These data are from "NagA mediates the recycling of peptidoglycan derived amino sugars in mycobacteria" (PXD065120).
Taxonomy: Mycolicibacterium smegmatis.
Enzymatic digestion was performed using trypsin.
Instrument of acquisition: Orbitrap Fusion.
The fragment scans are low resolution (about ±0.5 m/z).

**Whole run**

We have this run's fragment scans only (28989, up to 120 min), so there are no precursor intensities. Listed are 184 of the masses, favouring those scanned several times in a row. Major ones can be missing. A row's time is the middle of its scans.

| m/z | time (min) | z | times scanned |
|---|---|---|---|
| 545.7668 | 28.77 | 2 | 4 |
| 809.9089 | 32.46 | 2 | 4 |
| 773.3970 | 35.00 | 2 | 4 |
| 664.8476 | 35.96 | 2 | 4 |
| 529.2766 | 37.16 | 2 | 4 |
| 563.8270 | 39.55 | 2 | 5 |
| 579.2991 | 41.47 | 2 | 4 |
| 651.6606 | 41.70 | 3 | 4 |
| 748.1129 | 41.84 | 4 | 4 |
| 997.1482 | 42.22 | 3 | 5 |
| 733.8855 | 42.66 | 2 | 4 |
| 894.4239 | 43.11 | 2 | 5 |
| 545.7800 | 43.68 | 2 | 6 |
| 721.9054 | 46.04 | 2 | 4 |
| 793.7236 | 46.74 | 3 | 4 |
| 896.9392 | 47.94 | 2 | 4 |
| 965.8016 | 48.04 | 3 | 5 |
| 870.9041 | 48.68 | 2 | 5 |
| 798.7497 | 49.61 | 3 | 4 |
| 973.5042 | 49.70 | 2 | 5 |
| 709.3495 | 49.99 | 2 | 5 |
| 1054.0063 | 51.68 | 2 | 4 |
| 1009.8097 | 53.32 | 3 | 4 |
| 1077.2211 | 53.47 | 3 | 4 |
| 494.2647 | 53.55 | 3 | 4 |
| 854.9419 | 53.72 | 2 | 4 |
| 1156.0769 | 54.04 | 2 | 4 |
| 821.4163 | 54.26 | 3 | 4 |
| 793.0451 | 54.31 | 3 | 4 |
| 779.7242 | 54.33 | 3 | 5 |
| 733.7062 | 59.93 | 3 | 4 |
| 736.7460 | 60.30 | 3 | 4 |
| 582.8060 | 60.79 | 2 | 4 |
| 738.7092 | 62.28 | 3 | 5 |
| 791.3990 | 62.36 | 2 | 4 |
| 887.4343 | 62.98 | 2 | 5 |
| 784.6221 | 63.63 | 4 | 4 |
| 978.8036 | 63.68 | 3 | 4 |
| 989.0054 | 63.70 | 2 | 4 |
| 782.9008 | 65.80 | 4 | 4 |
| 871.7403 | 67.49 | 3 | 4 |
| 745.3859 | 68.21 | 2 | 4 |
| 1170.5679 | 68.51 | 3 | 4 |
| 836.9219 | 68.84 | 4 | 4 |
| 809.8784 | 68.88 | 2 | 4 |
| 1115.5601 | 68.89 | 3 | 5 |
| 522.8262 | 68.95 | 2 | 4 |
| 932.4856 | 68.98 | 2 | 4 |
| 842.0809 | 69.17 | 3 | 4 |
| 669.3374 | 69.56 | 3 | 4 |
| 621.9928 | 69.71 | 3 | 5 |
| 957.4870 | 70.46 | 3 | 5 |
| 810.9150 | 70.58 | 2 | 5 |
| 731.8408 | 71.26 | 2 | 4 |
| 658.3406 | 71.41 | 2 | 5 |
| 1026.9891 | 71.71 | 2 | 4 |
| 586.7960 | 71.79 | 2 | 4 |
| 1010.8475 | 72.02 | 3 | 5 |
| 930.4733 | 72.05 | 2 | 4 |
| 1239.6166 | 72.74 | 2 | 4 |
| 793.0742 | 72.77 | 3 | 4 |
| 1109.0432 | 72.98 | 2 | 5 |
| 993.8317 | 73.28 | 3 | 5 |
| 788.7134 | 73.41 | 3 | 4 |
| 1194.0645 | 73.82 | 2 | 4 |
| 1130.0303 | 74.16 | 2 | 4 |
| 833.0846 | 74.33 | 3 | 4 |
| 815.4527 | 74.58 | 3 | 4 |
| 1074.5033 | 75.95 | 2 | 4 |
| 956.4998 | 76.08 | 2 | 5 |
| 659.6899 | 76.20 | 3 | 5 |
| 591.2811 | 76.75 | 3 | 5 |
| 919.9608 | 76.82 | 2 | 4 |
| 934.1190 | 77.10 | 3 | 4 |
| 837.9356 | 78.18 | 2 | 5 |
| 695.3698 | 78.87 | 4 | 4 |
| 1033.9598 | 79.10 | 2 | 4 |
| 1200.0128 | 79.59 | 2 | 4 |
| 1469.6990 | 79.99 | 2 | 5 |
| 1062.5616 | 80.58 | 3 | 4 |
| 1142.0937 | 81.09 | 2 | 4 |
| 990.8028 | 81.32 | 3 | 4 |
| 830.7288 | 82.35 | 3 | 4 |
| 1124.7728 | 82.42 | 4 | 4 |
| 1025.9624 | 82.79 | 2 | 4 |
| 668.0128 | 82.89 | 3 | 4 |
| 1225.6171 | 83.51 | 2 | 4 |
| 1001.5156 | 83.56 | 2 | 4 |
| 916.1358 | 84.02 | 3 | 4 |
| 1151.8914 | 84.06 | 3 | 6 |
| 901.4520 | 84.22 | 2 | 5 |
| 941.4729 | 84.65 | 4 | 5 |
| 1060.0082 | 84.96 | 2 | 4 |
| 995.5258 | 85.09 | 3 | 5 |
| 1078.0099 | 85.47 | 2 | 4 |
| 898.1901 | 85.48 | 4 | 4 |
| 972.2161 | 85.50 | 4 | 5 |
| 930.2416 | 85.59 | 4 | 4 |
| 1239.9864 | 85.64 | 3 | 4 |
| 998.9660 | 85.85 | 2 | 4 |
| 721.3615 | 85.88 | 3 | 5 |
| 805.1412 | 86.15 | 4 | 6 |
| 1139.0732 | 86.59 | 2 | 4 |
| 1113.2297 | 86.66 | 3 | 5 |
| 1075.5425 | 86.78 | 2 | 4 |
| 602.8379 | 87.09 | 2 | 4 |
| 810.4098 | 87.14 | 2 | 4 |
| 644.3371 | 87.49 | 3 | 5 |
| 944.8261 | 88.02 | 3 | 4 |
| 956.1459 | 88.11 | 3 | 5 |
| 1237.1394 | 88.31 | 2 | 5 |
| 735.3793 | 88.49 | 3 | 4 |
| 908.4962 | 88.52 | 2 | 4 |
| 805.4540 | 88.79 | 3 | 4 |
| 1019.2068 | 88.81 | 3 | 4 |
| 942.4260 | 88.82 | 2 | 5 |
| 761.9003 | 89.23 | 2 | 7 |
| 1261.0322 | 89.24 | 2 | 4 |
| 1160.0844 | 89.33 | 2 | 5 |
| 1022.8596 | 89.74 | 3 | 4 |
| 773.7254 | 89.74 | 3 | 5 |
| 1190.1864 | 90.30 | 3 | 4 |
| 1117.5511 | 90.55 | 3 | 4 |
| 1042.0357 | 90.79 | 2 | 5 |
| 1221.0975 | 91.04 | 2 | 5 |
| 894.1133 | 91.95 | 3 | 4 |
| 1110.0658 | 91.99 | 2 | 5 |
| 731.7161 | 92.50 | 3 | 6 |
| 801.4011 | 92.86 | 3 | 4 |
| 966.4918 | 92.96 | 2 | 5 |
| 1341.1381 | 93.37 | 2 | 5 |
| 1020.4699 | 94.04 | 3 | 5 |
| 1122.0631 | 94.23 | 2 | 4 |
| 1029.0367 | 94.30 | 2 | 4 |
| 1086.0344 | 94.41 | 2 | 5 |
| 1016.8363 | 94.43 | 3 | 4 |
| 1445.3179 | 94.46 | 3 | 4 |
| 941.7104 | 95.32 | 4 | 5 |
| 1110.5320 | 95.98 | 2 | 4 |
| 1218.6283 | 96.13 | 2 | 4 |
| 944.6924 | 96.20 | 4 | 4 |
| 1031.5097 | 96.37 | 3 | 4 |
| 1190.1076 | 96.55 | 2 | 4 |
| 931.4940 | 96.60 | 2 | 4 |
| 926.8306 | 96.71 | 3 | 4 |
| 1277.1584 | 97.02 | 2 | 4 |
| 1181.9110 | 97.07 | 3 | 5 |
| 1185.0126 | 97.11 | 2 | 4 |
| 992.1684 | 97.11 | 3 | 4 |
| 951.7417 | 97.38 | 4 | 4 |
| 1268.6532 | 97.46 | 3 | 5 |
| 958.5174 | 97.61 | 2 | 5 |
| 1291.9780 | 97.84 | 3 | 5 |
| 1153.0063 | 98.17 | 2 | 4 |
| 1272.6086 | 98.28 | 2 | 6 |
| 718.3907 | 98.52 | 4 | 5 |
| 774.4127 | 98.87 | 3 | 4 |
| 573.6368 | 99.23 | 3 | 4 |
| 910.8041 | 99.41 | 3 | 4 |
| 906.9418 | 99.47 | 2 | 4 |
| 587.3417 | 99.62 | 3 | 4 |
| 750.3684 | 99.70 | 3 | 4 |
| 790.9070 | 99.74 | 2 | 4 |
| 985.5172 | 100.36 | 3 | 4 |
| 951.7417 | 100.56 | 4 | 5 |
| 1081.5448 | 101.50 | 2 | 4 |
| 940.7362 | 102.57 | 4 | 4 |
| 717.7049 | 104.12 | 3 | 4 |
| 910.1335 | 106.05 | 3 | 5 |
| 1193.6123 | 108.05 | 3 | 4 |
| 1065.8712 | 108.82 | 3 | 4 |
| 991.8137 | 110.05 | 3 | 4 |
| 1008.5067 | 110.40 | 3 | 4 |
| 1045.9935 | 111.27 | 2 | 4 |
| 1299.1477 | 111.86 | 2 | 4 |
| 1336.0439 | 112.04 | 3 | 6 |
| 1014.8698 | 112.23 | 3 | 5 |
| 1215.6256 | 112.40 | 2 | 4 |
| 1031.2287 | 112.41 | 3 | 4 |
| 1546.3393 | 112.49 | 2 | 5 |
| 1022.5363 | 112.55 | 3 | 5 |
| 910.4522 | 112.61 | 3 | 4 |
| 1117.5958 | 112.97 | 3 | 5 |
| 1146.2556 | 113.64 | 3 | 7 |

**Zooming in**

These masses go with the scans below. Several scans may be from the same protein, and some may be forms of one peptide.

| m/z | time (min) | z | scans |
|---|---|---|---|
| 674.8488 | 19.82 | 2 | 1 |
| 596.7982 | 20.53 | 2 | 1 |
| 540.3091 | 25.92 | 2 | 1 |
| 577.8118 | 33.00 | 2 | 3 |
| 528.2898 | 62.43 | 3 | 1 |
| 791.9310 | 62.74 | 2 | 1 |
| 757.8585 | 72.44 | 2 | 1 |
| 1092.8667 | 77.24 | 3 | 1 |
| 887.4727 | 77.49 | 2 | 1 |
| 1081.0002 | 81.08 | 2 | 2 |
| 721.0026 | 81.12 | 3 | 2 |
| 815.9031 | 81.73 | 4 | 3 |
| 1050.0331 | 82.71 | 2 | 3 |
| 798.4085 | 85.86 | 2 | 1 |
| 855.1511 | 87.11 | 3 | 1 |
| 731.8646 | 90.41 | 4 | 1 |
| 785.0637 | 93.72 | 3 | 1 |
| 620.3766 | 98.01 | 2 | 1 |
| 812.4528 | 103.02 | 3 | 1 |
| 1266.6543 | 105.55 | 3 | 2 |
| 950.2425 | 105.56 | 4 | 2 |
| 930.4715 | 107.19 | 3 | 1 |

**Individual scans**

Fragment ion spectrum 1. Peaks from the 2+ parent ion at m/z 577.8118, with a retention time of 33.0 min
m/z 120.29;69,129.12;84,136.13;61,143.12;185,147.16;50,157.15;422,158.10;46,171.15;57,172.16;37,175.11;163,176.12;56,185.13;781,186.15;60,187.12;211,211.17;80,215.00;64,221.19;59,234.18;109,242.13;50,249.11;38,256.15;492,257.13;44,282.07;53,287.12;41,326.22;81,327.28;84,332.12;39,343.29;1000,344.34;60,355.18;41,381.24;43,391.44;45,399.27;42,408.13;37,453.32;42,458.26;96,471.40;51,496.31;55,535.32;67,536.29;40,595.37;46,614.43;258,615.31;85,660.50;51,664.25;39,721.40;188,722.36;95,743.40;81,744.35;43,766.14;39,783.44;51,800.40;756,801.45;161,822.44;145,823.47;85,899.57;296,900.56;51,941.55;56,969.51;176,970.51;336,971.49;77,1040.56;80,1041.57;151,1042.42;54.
Call: IAAVGEGVDPAR
Confidence: 0.99
Assignments: 343.29 is y3; 185.13 is b2; 800.40 is y8; 256.15 is b3; 157.15 is a2 or y1-H2O; 970.51 is y10; 899.57 is y9; 614.43 is y6; 175.11 is y1; 801.45 is y8 iso1; 1041.57 is y11; 458.26 is y4; 615.31 is y6 iso1; 327.28 is a4; 743.40 is y7; 326.22 is y3-NH3; 971.49 is y10 iso1; 1042.42 is y11 iso1; 900.56 is y9 iso1; 783.44 is y8-NH3; 744.35 is y7 iso1; 355.18 is b4

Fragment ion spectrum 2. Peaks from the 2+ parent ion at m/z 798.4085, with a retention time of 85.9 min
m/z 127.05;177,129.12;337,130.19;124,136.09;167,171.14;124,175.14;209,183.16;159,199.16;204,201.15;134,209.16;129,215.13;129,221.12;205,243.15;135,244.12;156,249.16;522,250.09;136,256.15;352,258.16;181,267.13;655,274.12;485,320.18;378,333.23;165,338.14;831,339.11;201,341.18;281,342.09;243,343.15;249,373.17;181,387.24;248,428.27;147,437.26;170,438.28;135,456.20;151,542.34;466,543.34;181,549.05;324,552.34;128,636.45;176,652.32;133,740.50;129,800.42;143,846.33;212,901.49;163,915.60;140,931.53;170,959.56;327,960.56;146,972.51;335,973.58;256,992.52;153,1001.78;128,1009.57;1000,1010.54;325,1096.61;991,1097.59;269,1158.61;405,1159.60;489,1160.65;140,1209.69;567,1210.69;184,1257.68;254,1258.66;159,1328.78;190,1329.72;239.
Call: GSEILSPLYTAMGTR
Confidence: 0.99
Assignments: 1009.57 is y9; 1096.61 is y10; 1209.69 is y11; 274.12 is b3; 256.15 is b3-H2O; 1010.54 is y9 iso1; 549.05 is y10²⁺; 1097.59 is y10 iso1; 387.24 is b4; 175.14 is y1; 1210.69 is y11 iso1; 258.16 is y2-H2O; 127.05 is b2-H2O; 636.45 is y6; 136.09 is imm Y; 333.23 is y3; 992.52 is y9-NH3; 960.56 is b9

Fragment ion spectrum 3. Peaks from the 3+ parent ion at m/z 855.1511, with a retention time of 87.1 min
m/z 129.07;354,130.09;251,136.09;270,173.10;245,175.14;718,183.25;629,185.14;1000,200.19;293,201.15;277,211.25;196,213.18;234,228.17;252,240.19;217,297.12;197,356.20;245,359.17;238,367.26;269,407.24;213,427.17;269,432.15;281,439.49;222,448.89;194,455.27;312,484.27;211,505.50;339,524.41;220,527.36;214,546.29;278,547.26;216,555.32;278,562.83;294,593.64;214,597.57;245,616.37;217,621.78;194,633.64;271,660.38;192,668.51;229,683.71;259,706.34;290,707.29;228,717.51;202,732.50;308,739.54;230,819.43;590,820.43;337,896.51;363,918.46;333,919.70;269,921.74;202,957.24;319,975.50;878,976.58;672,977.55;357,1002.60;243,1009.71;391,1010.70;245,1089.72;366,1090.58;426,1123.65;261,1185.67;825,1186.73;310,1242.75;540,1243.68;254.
Call: KAGVVPGSSILIAGAGPIGVIC[Carbamidomethyl]AQTAR
Confidence: 0.99
Assignments: 975.50 is y9; 1185.67 is y11; 175.14 is y1; 976.58 is y9 iso1; 819.43 is y7; 1242.75 is y12; 1009.71 is b22²⁺ or b11; 896.51 is b10; 129.07 is b3²⁺; 505.50 is b11²⁺; 820.43 is y7 iso1; 918.46 is y8; 455.27 is b5; 1186.73 is y11 iso1; 200.19 is b2; 706.34 is y6; 546.29 is y5; 1243.68 is y12 iso1; 228.17 is y2-H2O or b5²⁺; 356.20 is b4; 597.57 is b13²⁺; 524.41 is a6; 240.19 is b3-NH3; 448.89 is b10²⁺

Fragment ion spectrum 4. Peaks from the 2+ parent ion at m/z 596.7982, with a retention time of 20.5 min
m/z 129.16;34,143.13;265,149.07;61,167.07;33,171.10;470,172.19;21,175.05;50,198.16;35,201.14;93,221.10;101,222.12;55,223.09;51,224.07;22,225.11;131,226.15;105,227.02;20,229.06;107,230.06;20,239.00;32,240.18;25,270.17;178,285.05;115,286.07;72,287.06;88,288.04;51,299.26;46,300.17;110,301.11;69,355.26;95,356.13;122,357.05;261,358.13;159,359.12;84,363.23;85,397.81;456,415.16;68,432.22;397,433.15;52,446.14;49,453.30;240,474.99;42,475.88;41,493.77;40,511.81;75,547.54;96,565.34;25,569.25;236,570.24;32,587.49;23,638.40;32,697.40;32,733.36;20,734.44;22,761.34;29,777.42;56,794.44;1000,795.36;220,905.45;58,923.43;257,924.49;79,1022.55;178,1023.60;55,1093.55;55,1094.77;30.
Call: VAVEPQHPC[Carbamidomethyl]R
Confidence: 0.99
Assignments: 794.44 is y6; 171.10 is b2; 397.81 is y6²⁺; 432.22 is y3; 143.13 is a2; 923.43 is y7; 453.30 is y7-H2O²⁺; 569.25 is y4; 795.36 is y6 iso1; 1022.55 is y8; 270.17 is b3; 547.54 is y9²⁺; 924.49 is y7 iso1; 511.81 is y8²⁺; 415.16 is y3-NH3; 905.45 is y7-H2O; 777.42 is y6-NH3; 1023.60 is y8 iso1; 1093.55 is y9; 433.15 is y3 iso1; 175.05 is y1; 570.24 is y4 iso1; 697.40 is y5; 761.34 is b7

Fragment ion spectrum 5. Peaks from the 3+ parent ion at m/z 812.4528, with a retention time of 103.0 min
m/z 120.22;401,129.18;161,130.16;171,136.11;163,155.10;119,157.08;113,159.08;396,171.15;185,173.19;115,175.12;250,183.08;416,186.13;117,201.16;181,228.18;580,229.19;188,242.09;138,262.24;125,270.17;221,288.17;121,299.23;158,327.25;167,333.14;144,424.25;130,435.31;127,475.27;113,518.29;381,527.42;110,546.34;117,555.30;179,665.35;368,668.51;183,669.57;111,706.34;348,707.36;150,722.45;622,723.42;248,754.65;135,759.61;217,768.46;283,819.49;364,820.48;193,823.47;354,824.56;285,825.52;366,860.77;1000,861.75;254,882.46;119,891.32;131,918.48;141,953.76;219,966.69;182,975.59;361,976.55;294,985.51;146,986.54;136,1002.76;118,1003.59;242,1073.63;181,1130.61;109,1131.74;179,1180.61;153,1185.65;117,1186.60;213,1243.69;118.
Compared with scan 3, the neutral mass is about 128.09 Da lighter. Recurring here: scan 3's y1, y5, y6, y7, y8, y9 and y11. Moved by the same mass: scan 3's b4 to 228.18 (b3 here), b5 to 327.25 (b4 here), b10 to 768.46 (b9 here).
Call: AGVVPGSSILIAGAGPIGVIC[Carbamidomethyl]AQTAR
Confidence: 0.99
Assignments: 228.18 is b3; 665.35 is b16-H2O²⁺; 825.52 is y17-H2O²⁺; 819.49 is y7; 975.59 is y9; 706.34 is y6; 768.46 is b9; 175.12 is y1; 759.61 is b18²⁺; 820.48 is y7 iso1; 327.25 is b4; 129.18 is b2; 299.23 is a4; 707.36 is y6 iso1; 918.48 is y8; 891.32 is y18²⁺; 424.25 is b5; 1185.65 is y11; 546.34 is y5; 475.27 is y4

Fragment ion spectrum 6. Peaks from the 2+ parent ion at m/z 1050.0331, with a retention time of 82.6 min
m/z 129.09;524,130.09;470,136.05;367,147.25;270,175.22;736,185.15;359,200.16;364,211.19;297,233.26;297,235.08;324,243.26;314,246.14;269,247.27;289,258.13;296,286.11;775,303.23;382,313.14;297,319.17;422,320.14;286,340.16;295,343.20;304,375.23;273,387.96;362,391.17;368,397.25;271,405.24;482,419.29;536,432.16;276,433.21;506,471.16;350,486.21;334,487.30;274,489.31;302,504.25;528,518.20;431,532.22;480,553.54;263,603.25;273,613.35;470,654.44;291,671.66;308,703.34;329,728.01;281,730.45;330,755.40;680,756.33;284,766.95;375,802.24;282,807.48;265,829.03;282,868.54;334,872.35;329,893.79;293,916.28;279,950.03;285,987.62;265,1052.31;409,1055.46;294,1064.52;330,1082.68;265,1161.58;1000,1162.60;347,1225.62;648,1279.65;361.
Call: IGDFVVNEPM[Oxidation]ILGHELSGR
Confidence: 0.99
Assignments: 286.11 is b3; 175.22 is y1; 755.40 is y7; 1225.62 is y11; 504.25 is a5; 433.21 is b4; 405.24 is a4; 532.22 is b5; 613.35 is b6-H2O or y11²⁺; 319.17 is y3; 868.54 is y8; 258.13 is a3; 756.33 is y7 iso1; 432.16 is y4

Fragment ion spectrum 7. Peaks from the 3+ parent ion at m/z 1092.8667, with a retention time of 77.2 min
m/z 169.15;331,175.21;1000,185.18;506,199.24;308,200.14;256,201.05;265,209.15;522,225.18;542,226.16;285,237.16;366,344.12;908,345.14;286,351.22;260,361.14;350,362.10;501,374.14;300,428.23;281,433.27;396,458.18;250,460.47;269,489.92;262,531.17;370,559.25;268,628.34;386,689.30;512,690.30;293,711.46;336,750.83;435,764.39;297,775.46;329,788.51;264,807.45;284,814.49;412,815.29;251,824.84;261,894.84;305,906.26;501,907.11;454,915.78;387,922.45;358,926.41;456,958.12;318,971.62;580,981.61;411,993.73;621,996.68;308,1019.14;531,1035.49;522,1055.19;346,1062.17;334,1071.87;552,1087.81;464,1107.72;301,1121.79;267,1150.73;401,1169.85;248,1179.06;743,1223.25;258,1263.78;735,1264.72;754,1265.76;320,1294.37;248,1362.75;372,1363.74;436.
Call: SHHAGM[Oxidation]DAVGDDVGTPTIHVNGVAFFGPVLSR
Confidence: 0.90
Assignments: 175.21 is y1; 1263.78 is y12; 993.73 is y9; 225.18 is b2; 906.26 is y17²⁺; 362.10 is b3; 433.27 is b4; 628.34 is y6; 1362.75 is y13; 922.45 is b9; 775.46 is y7; 958.12 is b19²⁺

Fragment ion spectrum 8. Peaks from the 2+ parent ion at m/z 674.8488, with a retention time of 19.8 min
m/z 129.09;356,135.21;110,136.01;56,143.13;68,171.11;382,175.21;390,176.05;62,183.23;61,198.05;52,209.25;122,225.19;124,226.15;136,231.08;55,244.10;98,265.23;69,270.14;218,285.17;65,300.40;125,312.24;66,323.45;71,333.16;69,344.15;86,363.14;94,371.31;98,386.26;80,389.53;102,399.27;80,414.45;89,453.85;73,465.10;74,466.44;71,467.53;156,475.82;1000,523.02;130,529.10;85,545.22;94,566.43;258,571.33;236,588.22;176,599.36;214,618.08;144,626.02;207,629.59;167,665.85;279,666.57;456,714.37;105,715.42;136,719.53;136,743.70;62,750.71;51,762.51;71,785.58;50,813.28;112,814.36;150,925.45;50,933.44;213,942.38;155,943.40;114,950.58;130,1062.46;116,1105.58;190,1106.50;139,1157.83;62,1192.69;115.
Relative to scan 4, this peptide measures about 156.10 Da heavier. Shared peaks include that scan's b2, b3 and y1. Shifted by that mass, divided by the ion's charge: scan 4's y3 to 588.22 (y4 here), y6 to 950.58 (y7 here), y6²⁺ to 475.82 (y7²⁺ here).
Call: VAVEPQHPC[Carbamidomethyl]RR
Confidence: 0.99
Assignments: 475.82 is y7²⁺; 175.21 is y1; 171.11 is b2; 665.85 is precursor-H2O²⁺; 571.33 is y4-NH3; 270.14 is b3; 933.44 is y7-NH3; 588.22 is y4; 950.58 is y7; 1062.46 is y8-NH3; 371.31 is a4; 363.14 is y5²⁺; 399.27 is b4; 143.13 is a2

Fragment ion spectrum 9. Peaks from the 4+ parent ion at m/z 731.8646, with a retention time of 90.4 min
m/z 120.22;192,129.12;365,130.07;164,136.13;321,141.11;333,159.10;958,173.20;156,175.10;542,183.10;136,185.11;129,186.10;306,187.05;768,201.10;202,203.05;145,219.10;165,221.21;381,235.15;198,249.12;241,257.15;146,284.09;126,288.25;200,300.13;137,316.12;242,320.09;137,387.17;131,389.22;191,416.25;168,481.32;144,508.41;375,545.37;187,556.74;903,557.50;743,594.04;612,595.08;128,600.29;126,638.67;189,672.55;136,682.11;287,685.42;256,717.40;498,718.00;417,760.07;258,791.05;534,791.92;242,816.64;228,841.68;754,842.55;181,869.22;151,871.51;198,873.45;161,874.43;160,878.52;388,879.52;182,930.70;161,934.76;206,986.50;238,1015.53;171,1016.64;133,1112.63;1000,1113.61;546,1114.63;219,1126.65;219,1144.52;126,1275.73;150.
Call: GEEAGKLWDASVTFASYPHFWELKR
Confidence: 0.99
Assignments: 1112.63 is y8; 159.10 is imm W; 556.74 is y8²⁺; 187.05 is b2; 841.68 is y13²⁺; 1113.61 is y8 iso1; 175.10 is y1; 791.05 is y12²⁺; 717.40 is y11²⁺; 878.52 is y6; 508.41 is y7²⁺; 136.13 is imm Y; 682.11 is y10²⁺; 685.42 is b7; 316.12 is b3; 986.50 is b9; 816.64 is b16-H2O²⁺; 934.76 is y15²⁺; 871.51 is b8; 120.22 is imm F; 545.37 is y4; 879.52 is y6 iso1; 1015.53 is y7; 416.25 is y3; 1275.73 is y9; 1016.64 is y7 iso1; 387.17 is b4; 1144.52 is b11

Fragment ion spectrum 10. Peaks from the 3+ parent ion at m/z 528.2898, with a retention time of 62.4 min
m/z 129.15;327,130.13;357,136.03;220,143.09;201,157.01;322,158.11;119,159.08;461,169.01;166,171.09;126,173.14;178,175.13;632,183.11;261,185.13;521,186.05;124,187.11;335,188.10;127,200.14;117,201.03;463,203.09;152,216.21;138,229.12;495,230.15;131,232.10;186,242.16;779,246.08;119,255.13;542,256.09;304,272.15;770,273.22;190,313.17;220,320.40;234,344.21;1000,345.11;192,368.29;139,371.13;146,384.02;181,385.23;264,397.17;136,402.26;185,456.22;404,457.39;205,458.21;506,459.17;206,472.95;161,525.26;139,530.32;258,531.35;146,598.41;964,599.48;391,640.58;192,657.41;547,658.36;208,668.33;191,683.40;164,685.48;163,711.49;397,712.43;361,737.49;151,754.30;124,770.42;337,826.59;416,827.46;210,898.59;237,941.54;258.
Call: GALVADSAGALQASVPR
Confidence: 0.99
Assignments: 242.16 is b3; 272.15 is y2; 175.13 is y1; 657.41 is y6; 458.21 is y4; 770.42 is y7; 129.15 is b2; 898.59 is y9; 658.36 is y6 iso1; 459.17 is y4 iso1; 685.48 is b8; 371.13 is y3

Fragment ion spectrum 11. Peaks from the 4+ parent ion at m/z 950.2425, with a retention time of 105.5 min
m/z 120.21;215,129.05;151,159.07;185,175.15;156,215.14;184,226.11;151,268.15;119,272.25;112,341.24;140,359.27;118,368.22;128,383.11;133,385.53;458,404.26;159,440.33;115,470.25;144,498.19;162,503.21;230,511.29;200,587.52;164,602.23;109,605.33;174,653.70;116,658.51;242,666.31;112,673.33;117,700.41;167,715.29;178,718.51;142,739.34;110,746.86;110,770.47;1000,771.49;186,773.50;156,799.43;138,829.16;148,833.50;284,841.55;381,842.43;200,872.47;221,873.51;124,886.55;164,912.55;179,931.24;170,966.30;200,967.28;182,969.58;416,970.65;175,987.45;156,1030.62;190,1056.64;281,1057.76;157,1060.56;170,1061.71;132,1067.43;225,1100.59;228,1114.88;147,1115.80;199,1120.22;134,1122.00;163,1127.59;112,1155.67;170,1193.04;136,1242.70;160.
Call: FGATEVLDPAVDDVAALDPKVDAFVDASGAAPAVVSGIK
Confidence: 0.99
Assignments: 770.47 is y8; 385.53 is y8²⁺; 969.58 is y11; 841.55 is y9; 833.50 is b8; 1056.64 is y12; 503.21 is y5; 1100.59 is b11; 842.43 is y9 iso1; 771.49 is y8 iso1; 912.55 is y10; 970.65 is y11 iso1; 605.33 is b6; 1155.67 is b23²⁺; 700.41 is b7-H2O; 1242.70 is y14; 404.26 is y4; 718.51 is b7; 1120.22 is b22²⁺; 673.33 is y7; 1127.59 is y13

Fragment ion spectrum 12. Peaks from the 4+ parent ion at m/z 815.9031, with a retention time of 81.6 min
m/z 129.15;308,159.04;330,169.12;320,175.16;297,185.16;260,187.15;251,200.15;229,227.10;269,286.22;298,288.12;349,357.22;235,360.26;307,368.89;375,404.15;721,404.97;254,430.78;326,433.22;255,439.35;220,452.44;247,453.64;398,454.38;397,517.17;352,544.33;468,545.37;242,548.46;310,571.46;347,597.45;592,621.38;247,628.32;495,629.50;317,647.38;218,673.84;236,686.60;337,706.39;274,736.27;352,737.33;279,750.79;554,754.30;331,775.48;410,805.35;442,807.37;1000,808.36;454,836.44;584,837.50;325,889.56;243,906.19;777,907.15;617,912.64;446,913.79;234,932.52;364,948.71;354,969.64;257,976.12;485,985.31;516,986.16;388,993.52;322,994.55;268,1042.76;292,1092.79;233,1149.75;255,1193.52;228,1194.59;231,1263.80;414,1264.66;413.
Relative to scan 7, this peptide measures about 15.99 Da lighter. The peaks in common include scan 7's b4, y1, y6, y7, y9, y12 and y17²⁺.
Call: SHHAGMDAVGDDVGTPTIHVNGVAFFGPVLSR
Confidence: 0.99
Assignments: 807.37 is b8; 906.19 is y17²⁺; 404.15 is b8²⁺; 597.45 is b12²⁺; 985.31 is y19²⁺; 628.32 is y6; 808.36 is b8 iso1; 1263.80 is y12; 1264.66 is y12 iso1; 775.48 is y7; 453.64 is b9²⁺; 368.89 is b7²⁺; 736.27 is b7; 571.46 is y5; 993.52 is y9; 286.22 is y5²⁺; 175.16 is y1; 433.22 is b4; 1149.75 is y11 or y22²⁺; 621.38 is b6; 357.22 is y3-H2O; 1193.52 is b12

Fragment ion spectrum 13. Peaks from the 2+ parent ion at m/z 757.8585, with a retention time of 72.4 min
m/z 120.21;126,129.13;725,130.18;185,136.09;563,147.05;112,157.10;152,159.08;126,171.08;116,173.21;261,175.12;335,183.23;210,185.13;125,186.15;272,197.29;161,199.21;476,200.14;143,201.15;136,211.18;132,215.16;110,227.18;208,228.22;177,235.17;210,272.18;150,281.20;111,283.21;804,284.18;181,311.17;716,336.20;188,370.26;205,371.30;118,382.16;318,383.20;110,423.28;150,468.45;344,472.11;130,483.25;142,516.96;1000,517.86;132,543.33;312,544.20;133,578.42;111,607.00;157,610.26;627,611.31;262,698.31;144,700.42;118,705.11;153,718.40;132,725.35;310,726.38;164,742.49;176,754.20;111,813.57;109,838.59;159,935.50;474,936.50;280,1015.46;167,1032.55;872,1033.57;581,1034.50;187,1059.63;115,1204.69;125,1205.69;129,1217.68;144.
Call: FYATPPIDGAFC[Carbamidomethyl]R
Confidence: 0.99
Assignments: 516.96 is y9²⁺; 1032.55 is y9; 283.21 is a2; 311.17 is b2; 610.26 is y5; 136.09 is imm Y; 935.50 is y8; 468.45 is y8²⁺; 175.12 is y1; 382.16 is b3; 725.35 is y6; 936.50 is y8 iso1; 611.31 is y5 iso1; 1015.46 is y9-NH3 or b10-H2O; 726.38 is y6 iso1; 157.10 is y1-H2O; 483.25 is b4; 1204.69 is y11; 383.20 is b3 iso1

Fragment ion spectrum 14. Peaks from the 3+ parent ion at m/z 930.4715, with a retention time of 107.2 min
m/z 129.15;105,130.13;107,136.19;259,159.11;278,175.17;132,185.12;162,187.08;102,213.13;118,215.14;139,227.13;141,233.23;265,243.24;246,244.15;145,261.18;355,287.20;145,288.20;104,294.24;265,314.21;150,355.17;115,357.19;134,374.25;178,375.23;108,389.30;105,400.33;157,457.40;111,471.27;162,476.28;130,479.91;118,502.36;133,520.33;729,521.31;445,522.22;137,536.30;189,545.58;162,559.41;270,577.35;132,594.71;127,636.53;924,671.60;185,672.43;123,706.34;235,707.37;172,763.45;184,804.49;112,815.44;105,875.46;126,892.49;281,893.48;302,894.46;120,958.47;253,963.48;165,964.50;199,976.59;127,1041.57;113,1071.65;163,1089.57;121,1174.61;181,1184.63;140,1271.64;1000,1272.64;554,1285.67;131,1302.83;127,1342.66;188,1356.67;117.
Call: M[Oxidation]AGDGLPGPTDSWVTLAGIARETSTIR with an M+1 precursor
Confidence: 0.80
Assignments: 159.11 is imm W; 559.41 is y5-H2O; 706.34 is y6; 1174.61 is y11; 175.17 is y1; 577.35 is y5; 1285.67 is y25²⁺; 476.28 is y4; 389.30 is y3

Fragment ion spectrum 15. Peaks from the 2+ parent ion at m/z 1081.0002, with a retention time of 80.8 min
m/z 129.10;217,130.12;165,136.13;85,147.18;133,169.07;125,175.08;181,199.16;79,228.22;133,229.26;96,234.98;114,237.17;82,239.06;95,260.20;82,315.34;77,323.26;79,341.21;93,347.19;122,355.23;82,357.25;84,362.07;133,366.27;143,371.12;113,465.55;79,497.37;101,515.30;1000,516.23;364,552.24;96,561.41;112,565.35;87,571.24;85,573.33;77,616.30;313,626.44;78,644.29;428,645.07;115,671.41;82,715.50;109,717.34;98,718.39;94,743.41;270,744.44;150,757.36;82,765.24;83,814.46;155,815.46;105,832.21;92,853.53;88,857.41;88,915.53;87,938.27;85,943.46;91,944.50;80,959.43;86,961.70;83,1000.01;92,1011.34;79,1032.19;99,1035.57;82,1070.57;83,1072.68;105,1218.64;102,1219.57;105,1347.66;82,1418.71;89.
Call: YDLDHVAEALDSDSDPASLK
Confidence: 0.98
Assignments: 515.30 is y5; 644.29 is b5; 516.23 is y5 iso1; 616.30 is a5; 743.41 is b6; 129.10 is y1-H2O; 814.46 is b7; 744.44 is b6 iso1; 147.18 is y1; 347.19 is y3; 1218.64 is y12; 497.37 is y5-H2O; 717.34 is y7; 943.46 is b8; 1418.71 is y14; 915.53 is a8; 260.20 is y2; 1347.66 is y13; 626.44 is b5-H2O

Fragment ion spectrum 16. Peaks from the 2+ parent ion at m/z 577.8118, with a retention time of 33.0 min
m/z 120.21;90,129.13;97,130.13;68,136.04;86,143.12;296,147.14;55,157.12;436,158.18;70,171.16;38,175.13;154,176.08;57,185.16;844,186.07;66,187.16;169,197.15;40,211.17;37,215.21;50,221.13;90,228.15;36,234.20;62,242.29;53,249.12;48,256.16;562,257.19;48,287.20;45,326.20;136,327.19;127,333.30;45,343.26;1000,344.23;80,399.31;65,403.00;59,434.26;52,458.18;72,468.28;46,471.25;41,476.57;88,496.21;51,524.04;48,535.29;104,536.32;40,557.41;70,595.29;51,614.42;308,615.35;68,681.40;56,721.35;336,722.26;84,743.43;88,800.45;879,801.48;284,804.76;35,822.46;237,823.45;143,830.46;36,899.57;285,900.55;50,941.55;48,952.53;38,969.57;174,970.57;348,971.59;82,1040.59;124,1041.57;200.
Same precursor as scan 1 and at about the same time. Shared peaks include that scan's y3, y4, y6, y7, y8, y9, y10 and y11.
Call: IAAVGEGVDPAR
Confidence: 0.99
Assignments: 343.26 is y3; 800.45 is y8; 185.16 is b2; 256.16 is b3; 157.12 is a2 or y1-H2O; 970.57 is y10; 614.42 is y6; 899.57 is y9; 801.48 is y8 iso1; 1041.57 is y11; 175.13 is y1; 326.20 is y3-NH3; 743.43 is y7; 971.59 is y10 iso1; 458.18 is y4; 557.41 is y5; 615.35 is y6 iso1; 900.55 is y9 iso1

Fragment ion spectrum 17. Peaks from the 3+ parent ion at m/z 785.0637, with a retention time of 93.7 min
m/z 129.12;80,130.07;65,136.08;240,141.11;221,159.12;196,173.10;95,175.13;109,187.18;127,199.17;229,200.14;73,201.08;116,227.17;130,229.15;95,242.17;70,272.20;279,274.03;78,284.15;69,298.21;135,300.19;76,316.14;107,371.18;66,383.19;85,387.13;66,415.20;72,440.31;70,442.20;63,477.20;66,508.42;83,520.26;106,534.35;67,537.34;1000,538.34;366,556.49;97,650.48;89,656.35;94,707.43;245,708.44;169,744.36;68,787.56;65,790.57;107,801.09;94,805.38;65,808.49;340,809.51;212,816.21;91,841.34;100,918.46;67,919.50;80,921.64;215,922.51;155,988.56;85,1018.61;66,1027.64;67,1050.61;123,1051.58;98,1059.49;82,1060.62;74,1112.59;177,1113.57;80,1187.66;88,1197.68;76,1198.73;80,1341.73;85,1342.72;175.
Against scan 9, this peptide measures about 571.26 Da lighter. Recurring here: that scan's y1, y7²⁺, y8 and y13²⁺. Shifted by that mass: scan 9's b8 to 300.19 (b2 here), b9 to 415.20 (b3 here).
Call: LWDASVTFASYPHFWELKR
Confidence: 0.90
Assignments: 272.20 is a2; 136.08 is imm Y; 159.12 is imm W; 1112.59 is y8; 175.13 is y1; 841.34 is y13²⁺; 508.42 is y7²⁺; 1113.57 is y8 iso1; 300.19 is b2; 415.20 is b3; 1027.64 is y17²⁺; 1018.61 is y17-H2O²⁺

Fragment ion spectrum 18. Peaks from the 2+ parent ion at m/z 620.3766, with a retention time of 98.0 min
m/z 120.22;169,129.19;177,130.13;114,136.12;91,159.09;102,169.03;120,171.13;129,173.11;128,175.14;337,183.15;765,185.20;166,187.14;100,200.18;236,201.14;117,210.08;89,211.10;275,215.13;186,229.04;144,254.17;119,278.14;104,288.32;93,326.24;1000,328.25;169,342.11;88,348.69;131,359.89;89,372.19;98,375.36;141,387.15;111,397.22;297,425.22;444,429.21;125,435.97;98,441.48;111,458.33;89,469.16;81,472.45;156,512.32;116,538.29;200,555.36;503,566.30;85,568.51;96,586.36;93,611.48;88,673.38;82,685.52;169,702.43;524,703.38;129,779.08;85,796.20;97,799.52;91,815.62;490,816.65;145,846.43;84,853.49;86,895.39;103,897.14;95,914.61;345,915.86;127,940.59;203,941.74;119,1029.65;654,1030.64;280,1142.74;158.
Call: PLDVIFPIVAR
Confidence: 0.99
Assignments: 326.24 is b3; 183.15 is a2; 1029.65 is y9; 702.43 is y6; 555.36 is y5; 815.62 is y7; 425.22 is b4; 914.61 is y8; 175.14 is y1; 397.22 is a4; 1030.64 is y9 iso1; 211.10 is b2; 538.29 is b5; 120.22 is imm F; 328.25 is y3-NH3; 685.52 is b6 or y6-NH3; 1142.74 is y10; 816.65 is y7 iso1; 703.38 is y6 iso1; 458.33 is y4; 611.48 is precursor-H2O²⁺

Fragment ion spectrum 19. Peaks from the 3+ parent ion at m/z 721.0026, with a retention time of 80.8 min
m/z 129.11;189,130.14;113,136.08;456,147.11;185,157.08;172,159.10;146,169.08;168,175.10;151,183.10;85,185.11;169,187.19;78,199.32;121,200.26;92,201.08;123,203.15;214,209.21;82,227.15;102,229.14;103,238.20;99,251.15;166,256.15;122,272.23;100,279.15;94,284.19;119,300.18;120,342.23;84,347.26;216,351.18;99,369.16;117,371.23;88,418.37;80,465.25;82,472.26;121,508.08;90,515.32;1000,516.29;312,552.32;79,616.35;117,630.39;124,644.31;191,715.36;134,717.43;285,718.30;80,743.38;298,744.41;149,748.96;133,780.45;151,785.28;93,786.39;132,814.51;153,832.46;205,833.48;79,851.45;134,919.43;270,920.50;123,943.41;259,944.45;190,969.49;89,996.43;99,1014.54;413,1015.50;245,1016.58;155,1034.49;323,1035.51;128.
Same neutral mass as scan 15, in a different charge state and at about the same time. The peaks in common include that scan's b5, b6, b8, y1, y3, y5 and y7.
Call: YDLDHVAEALDSDSDPASLK
Confidence: 0.99
Assignments: 515.32 is y5; 136.08 is imm Y; 1014.54 is b9; 1034.49 is y10; 516.29 is y5 iso1; 743.38 is b6; 717.43 is y7; 919.43 is y9; 943.41 is b8; 1015.50 is b9 iso1; 347.26 is y3; 832.46 is y8; 644.31 is b5; 944.45 is b8 iso1; 129.11 is y1-H2O; 147.11 is y1; 251.15 is a2; 814.51 is b7 or y8-H2O; 744.41 is b6 iso1; 786.39 is a7; 1035.51 is y10 iso1; 630.39 is y6; 920.50 is y9 iso1; 472.26 is b8²⁺; 616.35 is a5; 279.15 is b2; 418.37 is y4; 718.30 is y7 iso1; 833.48 is y8 iso1; 552.32 is y16³⁺

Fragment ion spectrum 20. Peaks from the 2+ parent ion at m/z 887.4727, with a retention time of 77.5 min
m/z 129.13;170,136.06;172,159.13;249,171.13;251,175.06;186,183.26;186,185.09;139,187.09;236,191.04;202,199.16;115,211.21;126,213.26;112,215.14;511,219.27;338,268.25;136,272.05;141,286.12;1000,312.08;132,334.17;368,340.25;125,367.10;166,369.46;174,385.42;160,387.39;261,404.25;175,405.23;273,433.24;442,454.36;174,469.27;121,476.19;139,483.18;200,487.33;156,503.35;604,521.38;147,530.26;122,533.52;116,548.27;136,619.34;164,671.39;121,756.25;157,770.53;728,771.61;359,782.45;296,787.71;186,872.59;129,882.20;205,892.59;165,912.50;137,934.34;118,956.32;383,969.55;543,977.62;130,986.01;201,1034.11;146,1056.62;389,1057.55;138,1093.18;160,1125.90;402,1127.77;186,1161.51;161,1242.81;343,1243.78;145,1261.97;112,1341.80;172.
Compared with scan 11, the neutral mass is about 2024.01 Da lighter. The peaks in common include that scan's y4, y5, y8, y10, y11, y12, y13 and y14.
Call: VDAFVDASGAAPAVVSGIK
Confidence: 0.99
Assignments: 286.12 is b3; 770.53 is y8; 503.35 is y5; 969.55 is y11; 215.14 is b2; 433.24 is b4; 1056.62 is y12; 771.61 is y8 iso1; 1242.81 is y14; 405.23 is a4; 187.09 is a2; 1127.77 is y13; 404.25 is y4; 1341.80 is y15; 129.13 is y1-H2O; 619.34 is a6; 1243.78 is y14 iso1; 1057.55 is y12 iso1; 912.50 is y10; 268.25 is b3-H2O; 671.39 is y15²⁺

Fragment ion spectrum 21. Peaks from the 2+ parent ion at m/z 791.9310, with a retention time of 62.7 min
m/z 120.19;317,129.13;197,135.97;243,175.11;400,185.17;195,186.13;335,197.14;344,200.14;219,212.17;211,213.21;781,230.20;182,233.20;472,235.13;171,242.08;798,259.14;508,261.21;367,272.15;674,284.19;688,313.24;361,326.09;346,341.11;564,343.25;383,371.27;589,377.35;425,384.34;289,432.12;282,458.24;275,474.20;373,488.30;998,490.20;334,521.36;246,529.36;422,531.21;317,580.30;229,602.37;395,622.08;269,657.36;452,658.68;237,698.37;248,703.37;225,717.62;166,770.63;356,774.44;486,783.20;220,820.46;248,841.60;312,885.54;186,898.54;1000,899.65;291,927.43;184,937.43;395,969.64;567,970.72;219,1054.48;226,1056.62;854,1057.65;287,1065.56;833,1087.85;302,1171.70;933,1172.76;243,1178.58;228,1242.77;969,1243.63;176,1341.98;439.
Same neutral mass as scan 10, in a different charge state and at about the same time. Recurring here: that scan's b3, y1, y2, y3, y4, y6, y7 and y9.
Call: GALVADSAGALQASVPR
Confidence: 0.99
Assignments: 898.54 is y9; 1242.77 is y13; 1171.70 is y12; 1056.62 is y11; 242.08 is b3; 272.15 is y2; 371.27 is y3; 969.64 is y10; 341.11 is b4; 657.36 is y6; 1341.98 is y14; 529.36 is y5; 175.11 is y1; 770.63 is y7; 841.60 is y8; 899.65 is y9 iso1; 384.34 is a5; 1057.65 is y11 iso1; 458.24 is y4; 622.08 is y13²⁺; 1172.76 is y12 iso1; 1054.48 is b12; 783.20 is precursor-H2O²⁺; 970.72 is y10 iso1; 129.13 is b2; 1243.63 is y13 iso1

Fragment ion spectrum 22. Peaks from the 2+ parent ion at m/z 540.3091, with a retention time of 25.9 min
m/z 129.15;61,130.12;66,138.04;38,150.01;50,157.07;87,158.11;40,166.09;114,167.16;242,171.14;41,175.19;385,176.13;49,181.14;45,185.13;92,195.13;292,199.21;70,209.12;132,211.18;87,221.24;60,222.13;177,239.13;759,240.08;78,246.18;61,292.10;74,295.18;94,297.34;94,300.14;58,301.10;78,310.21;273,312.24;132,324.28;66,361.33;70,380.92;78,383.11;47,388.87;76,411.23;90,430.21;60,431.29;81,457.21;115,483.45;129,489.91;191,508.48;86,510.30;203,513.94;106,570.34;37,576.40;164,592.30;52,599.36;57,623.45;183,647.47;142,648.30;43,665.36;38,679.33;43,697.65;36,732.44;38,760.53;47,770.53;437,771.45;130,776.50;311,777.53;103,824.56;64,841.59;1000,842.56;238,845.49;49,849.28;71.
Call: THAFIVVHR
Confidence: 0.99
Assignments: 841.59 is y7; 239.13 is b2; 770.53 is y6; 175.19 is y1; 310.21 is b3; 842.56 is y7 iso1; 510.30 is y4; 489.91 is y8²⁺; 623.45 is y5; 312.24 is y2; 771.45 is y6 iso1; 457.21 is b4; 295.18 is y2-NH3; 411.23 is y3; 211.18 is a2; 157.07 is y1-H2O; 292.10 is b3-H2O; 824.56 is y7-NH3; 221.24 is b2-H2O; 570.34 is b5

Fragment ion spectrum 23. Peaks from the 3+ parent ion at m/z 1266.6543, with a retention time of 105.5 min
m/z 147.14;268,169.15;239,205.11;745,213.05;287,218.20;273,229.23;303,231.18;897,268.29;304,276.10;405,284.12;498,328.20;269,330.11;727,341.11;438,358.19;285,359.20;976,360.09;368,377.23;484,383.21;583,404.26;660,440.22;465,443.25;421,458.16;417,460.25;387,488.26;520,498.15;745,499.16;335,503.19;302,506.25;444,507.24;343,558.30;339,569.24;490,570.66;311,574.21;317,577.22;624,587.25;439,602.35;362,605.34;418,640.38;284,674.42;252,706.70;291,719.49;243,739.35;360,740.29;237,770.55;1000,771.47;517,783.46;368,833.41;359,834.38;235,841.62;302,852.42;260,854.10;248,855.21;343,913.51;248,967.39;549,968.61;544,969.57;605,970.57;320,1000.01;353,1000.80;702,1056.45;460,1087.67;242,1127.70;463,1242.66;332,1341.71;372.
The same neutral mass as scan 11, at another charge and at about the same time. The peaks in common include scan 11's b8, y4, y5, y8, y9, y11, y13 and y14.
Call: FGATEVLDPAVDDVAALDPKVDAFVDASGAAPAVVSGIK
Confidence: 0.90
Assignments: 770.55 is y8; 359.20 is b4-H2O; 205.11 is b2; 404.26 is y4; 969.57 is y11; 488.26 is b5-H2O; 771.47 is y8 iso1; 377.23 is b4; 1127.70 is y13; 506.25 is b5; 587.25 is b6-H2O; 605.34 is b6; 276.10 is b3; 1341.71 is y15; 602.35 is y6; 833.41 is b8; 1000.01 is y21²⁺; 1242.66 is y14; 970.57 is y11 iso1; 503.19 is y5; 841.62 is y9; 147.14 is y1; 834.38 is b8 iso1

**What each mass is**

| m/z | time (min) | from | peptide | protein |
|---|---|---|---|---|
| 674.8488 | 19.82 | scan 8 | VAVEPQHPC[Carbamidomethyl]RR | Alcohol dehydrogenase GroES-like protein (I7GBQ6) |
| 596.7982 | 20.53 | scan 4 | VAVEPQHPC[Carbamidomethyl]R | Alcohol dehydrogenase GroES-like protein (I7GBQ6) |
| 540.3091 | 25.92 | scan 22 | THAFIVVHR | DegV family protein (A0R108) |
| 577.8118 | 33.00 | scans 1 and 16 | IAAVGEGVDPAR | Alcohol dehydrogenase GroES-like protein (I7GBQ6) |
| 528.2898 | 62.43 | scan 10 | GALVADSAGALQASVPR | Immunogenic protein MPB64/MPT64 (A0QRB0) |
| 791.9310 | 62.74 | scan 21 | GALVADSAGALQASVPR | Immunogenic protein MPB64/MPT64 (A0QRB0) |
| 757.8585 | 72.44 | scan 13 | FYATPPIDGAFC[Carbamidomethyl]R | Alcohol dehydrogenase GroES-like protein (I7GBQ6) |
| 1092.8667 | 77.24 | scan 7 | SHHAGM[Oxidation]DAVGDDVGTPTIHVNGVAFFGPVLSR | Uncharacterized protein (A0R1B1) |
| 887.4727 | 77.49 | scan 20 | VDAFVDASGAAPAVVSGIK | Alcohol dehydrogenase GroES-like protein (I7GBQ6) |
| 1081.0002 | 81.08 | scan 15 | YDLDHVAEALDSDSDPASLK | Alcohol dehydrogenase GroES-like protein (I7GBQ6) |
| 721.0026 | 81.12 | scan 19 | YDLDHVAEALDSDSDPASLK | Alcohol dehydrogenase GroES-like protein (I7GBQ6) |
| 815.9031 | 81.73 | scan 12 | SHHAGMDAVGDDVGTPTIHVNGVAFFGPVLSR | Uncharacterized protein (A0R1B1) |
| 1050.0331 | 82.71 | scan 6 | IGDFVVNEPM[Oxidation]ILGHELSGR | Alcohol dehydrogenase GroES-like protein (I7GBQ6) |
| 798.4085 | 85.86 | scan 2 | GSEILSPLYTAMGTR | Uncharacterized protein (A0R1B1) |
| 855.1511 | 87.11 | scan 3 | KAGVVPGSSILIAGAGPIGVIC[Carbamidomethyl]AQTAR | Alcohol dehydrogenase GroES-like protein (I7GBQ6) |
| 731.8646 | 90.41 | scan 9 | GEEAGKLWDASVTFASYPHFWELKR | Uncharacterized protein (A0R1B1) |
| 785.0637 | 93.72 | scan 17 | LWDASVTFASYPHFWELKR | Uncharacterized protein (A0R1B1) |
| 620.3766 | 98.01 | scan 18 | PLDVIFPIVAR | Immunogenic protein MPB64/MPT64 (A0QRB0) |
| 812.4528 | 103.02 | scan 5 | AGVVPGSSILIAGAGPIGVIC[Carbamidomethyl]AQTAR | Alcohol dehydrogenase GroES-like protein (I7GBQ6) |
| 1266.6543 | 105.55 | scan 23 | FGATEVLDPAVDDVAALDPKVDAFVDASGAAPAVVSGIK | Alcohol dehydrogenase GroES-like protein (I7GBQ6) |
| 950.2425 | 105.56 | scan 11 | FGATEVLDPAVDDVAALDPKVDAFVDASGAAPAVVSGIK | Alcohol dehydrogenase GroES-like protein (I7GBQ6) |
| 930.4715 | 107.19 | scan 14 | M[Oxidation]AGDGLPGPTDSWVTLAGIARETSTIR with an M+1 precursor (uncertain) | - |

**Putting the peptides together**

- Scans 1, 3, 4, 5, 6, 8, 11, 13, 15, 16, 19, 20 and 23: 10 peptides of Alcohol dehydrogenase GroES-like protein (MSMEI_3521, I7GBQ6). These scans cover residues 83-113, 118-128, 145-157, 193-219, 242-280 and 344-363 of its 369 residues.
- Scans 2, 7, 9, 12 and 17: 4 peptides of Uncharacterized protein (MSMEG_4688, A0R1B1). These scans cover residues 78-92, 134-165 and 169-193 of its 202 residues.
- Scans 10, 18 and 21: 2 peptides of Immunogenic protein MPB64/MPT64 (MSMEG_1051, A0QRB0). These scans cover residues 159-169 and 209-225 of its 233 residues.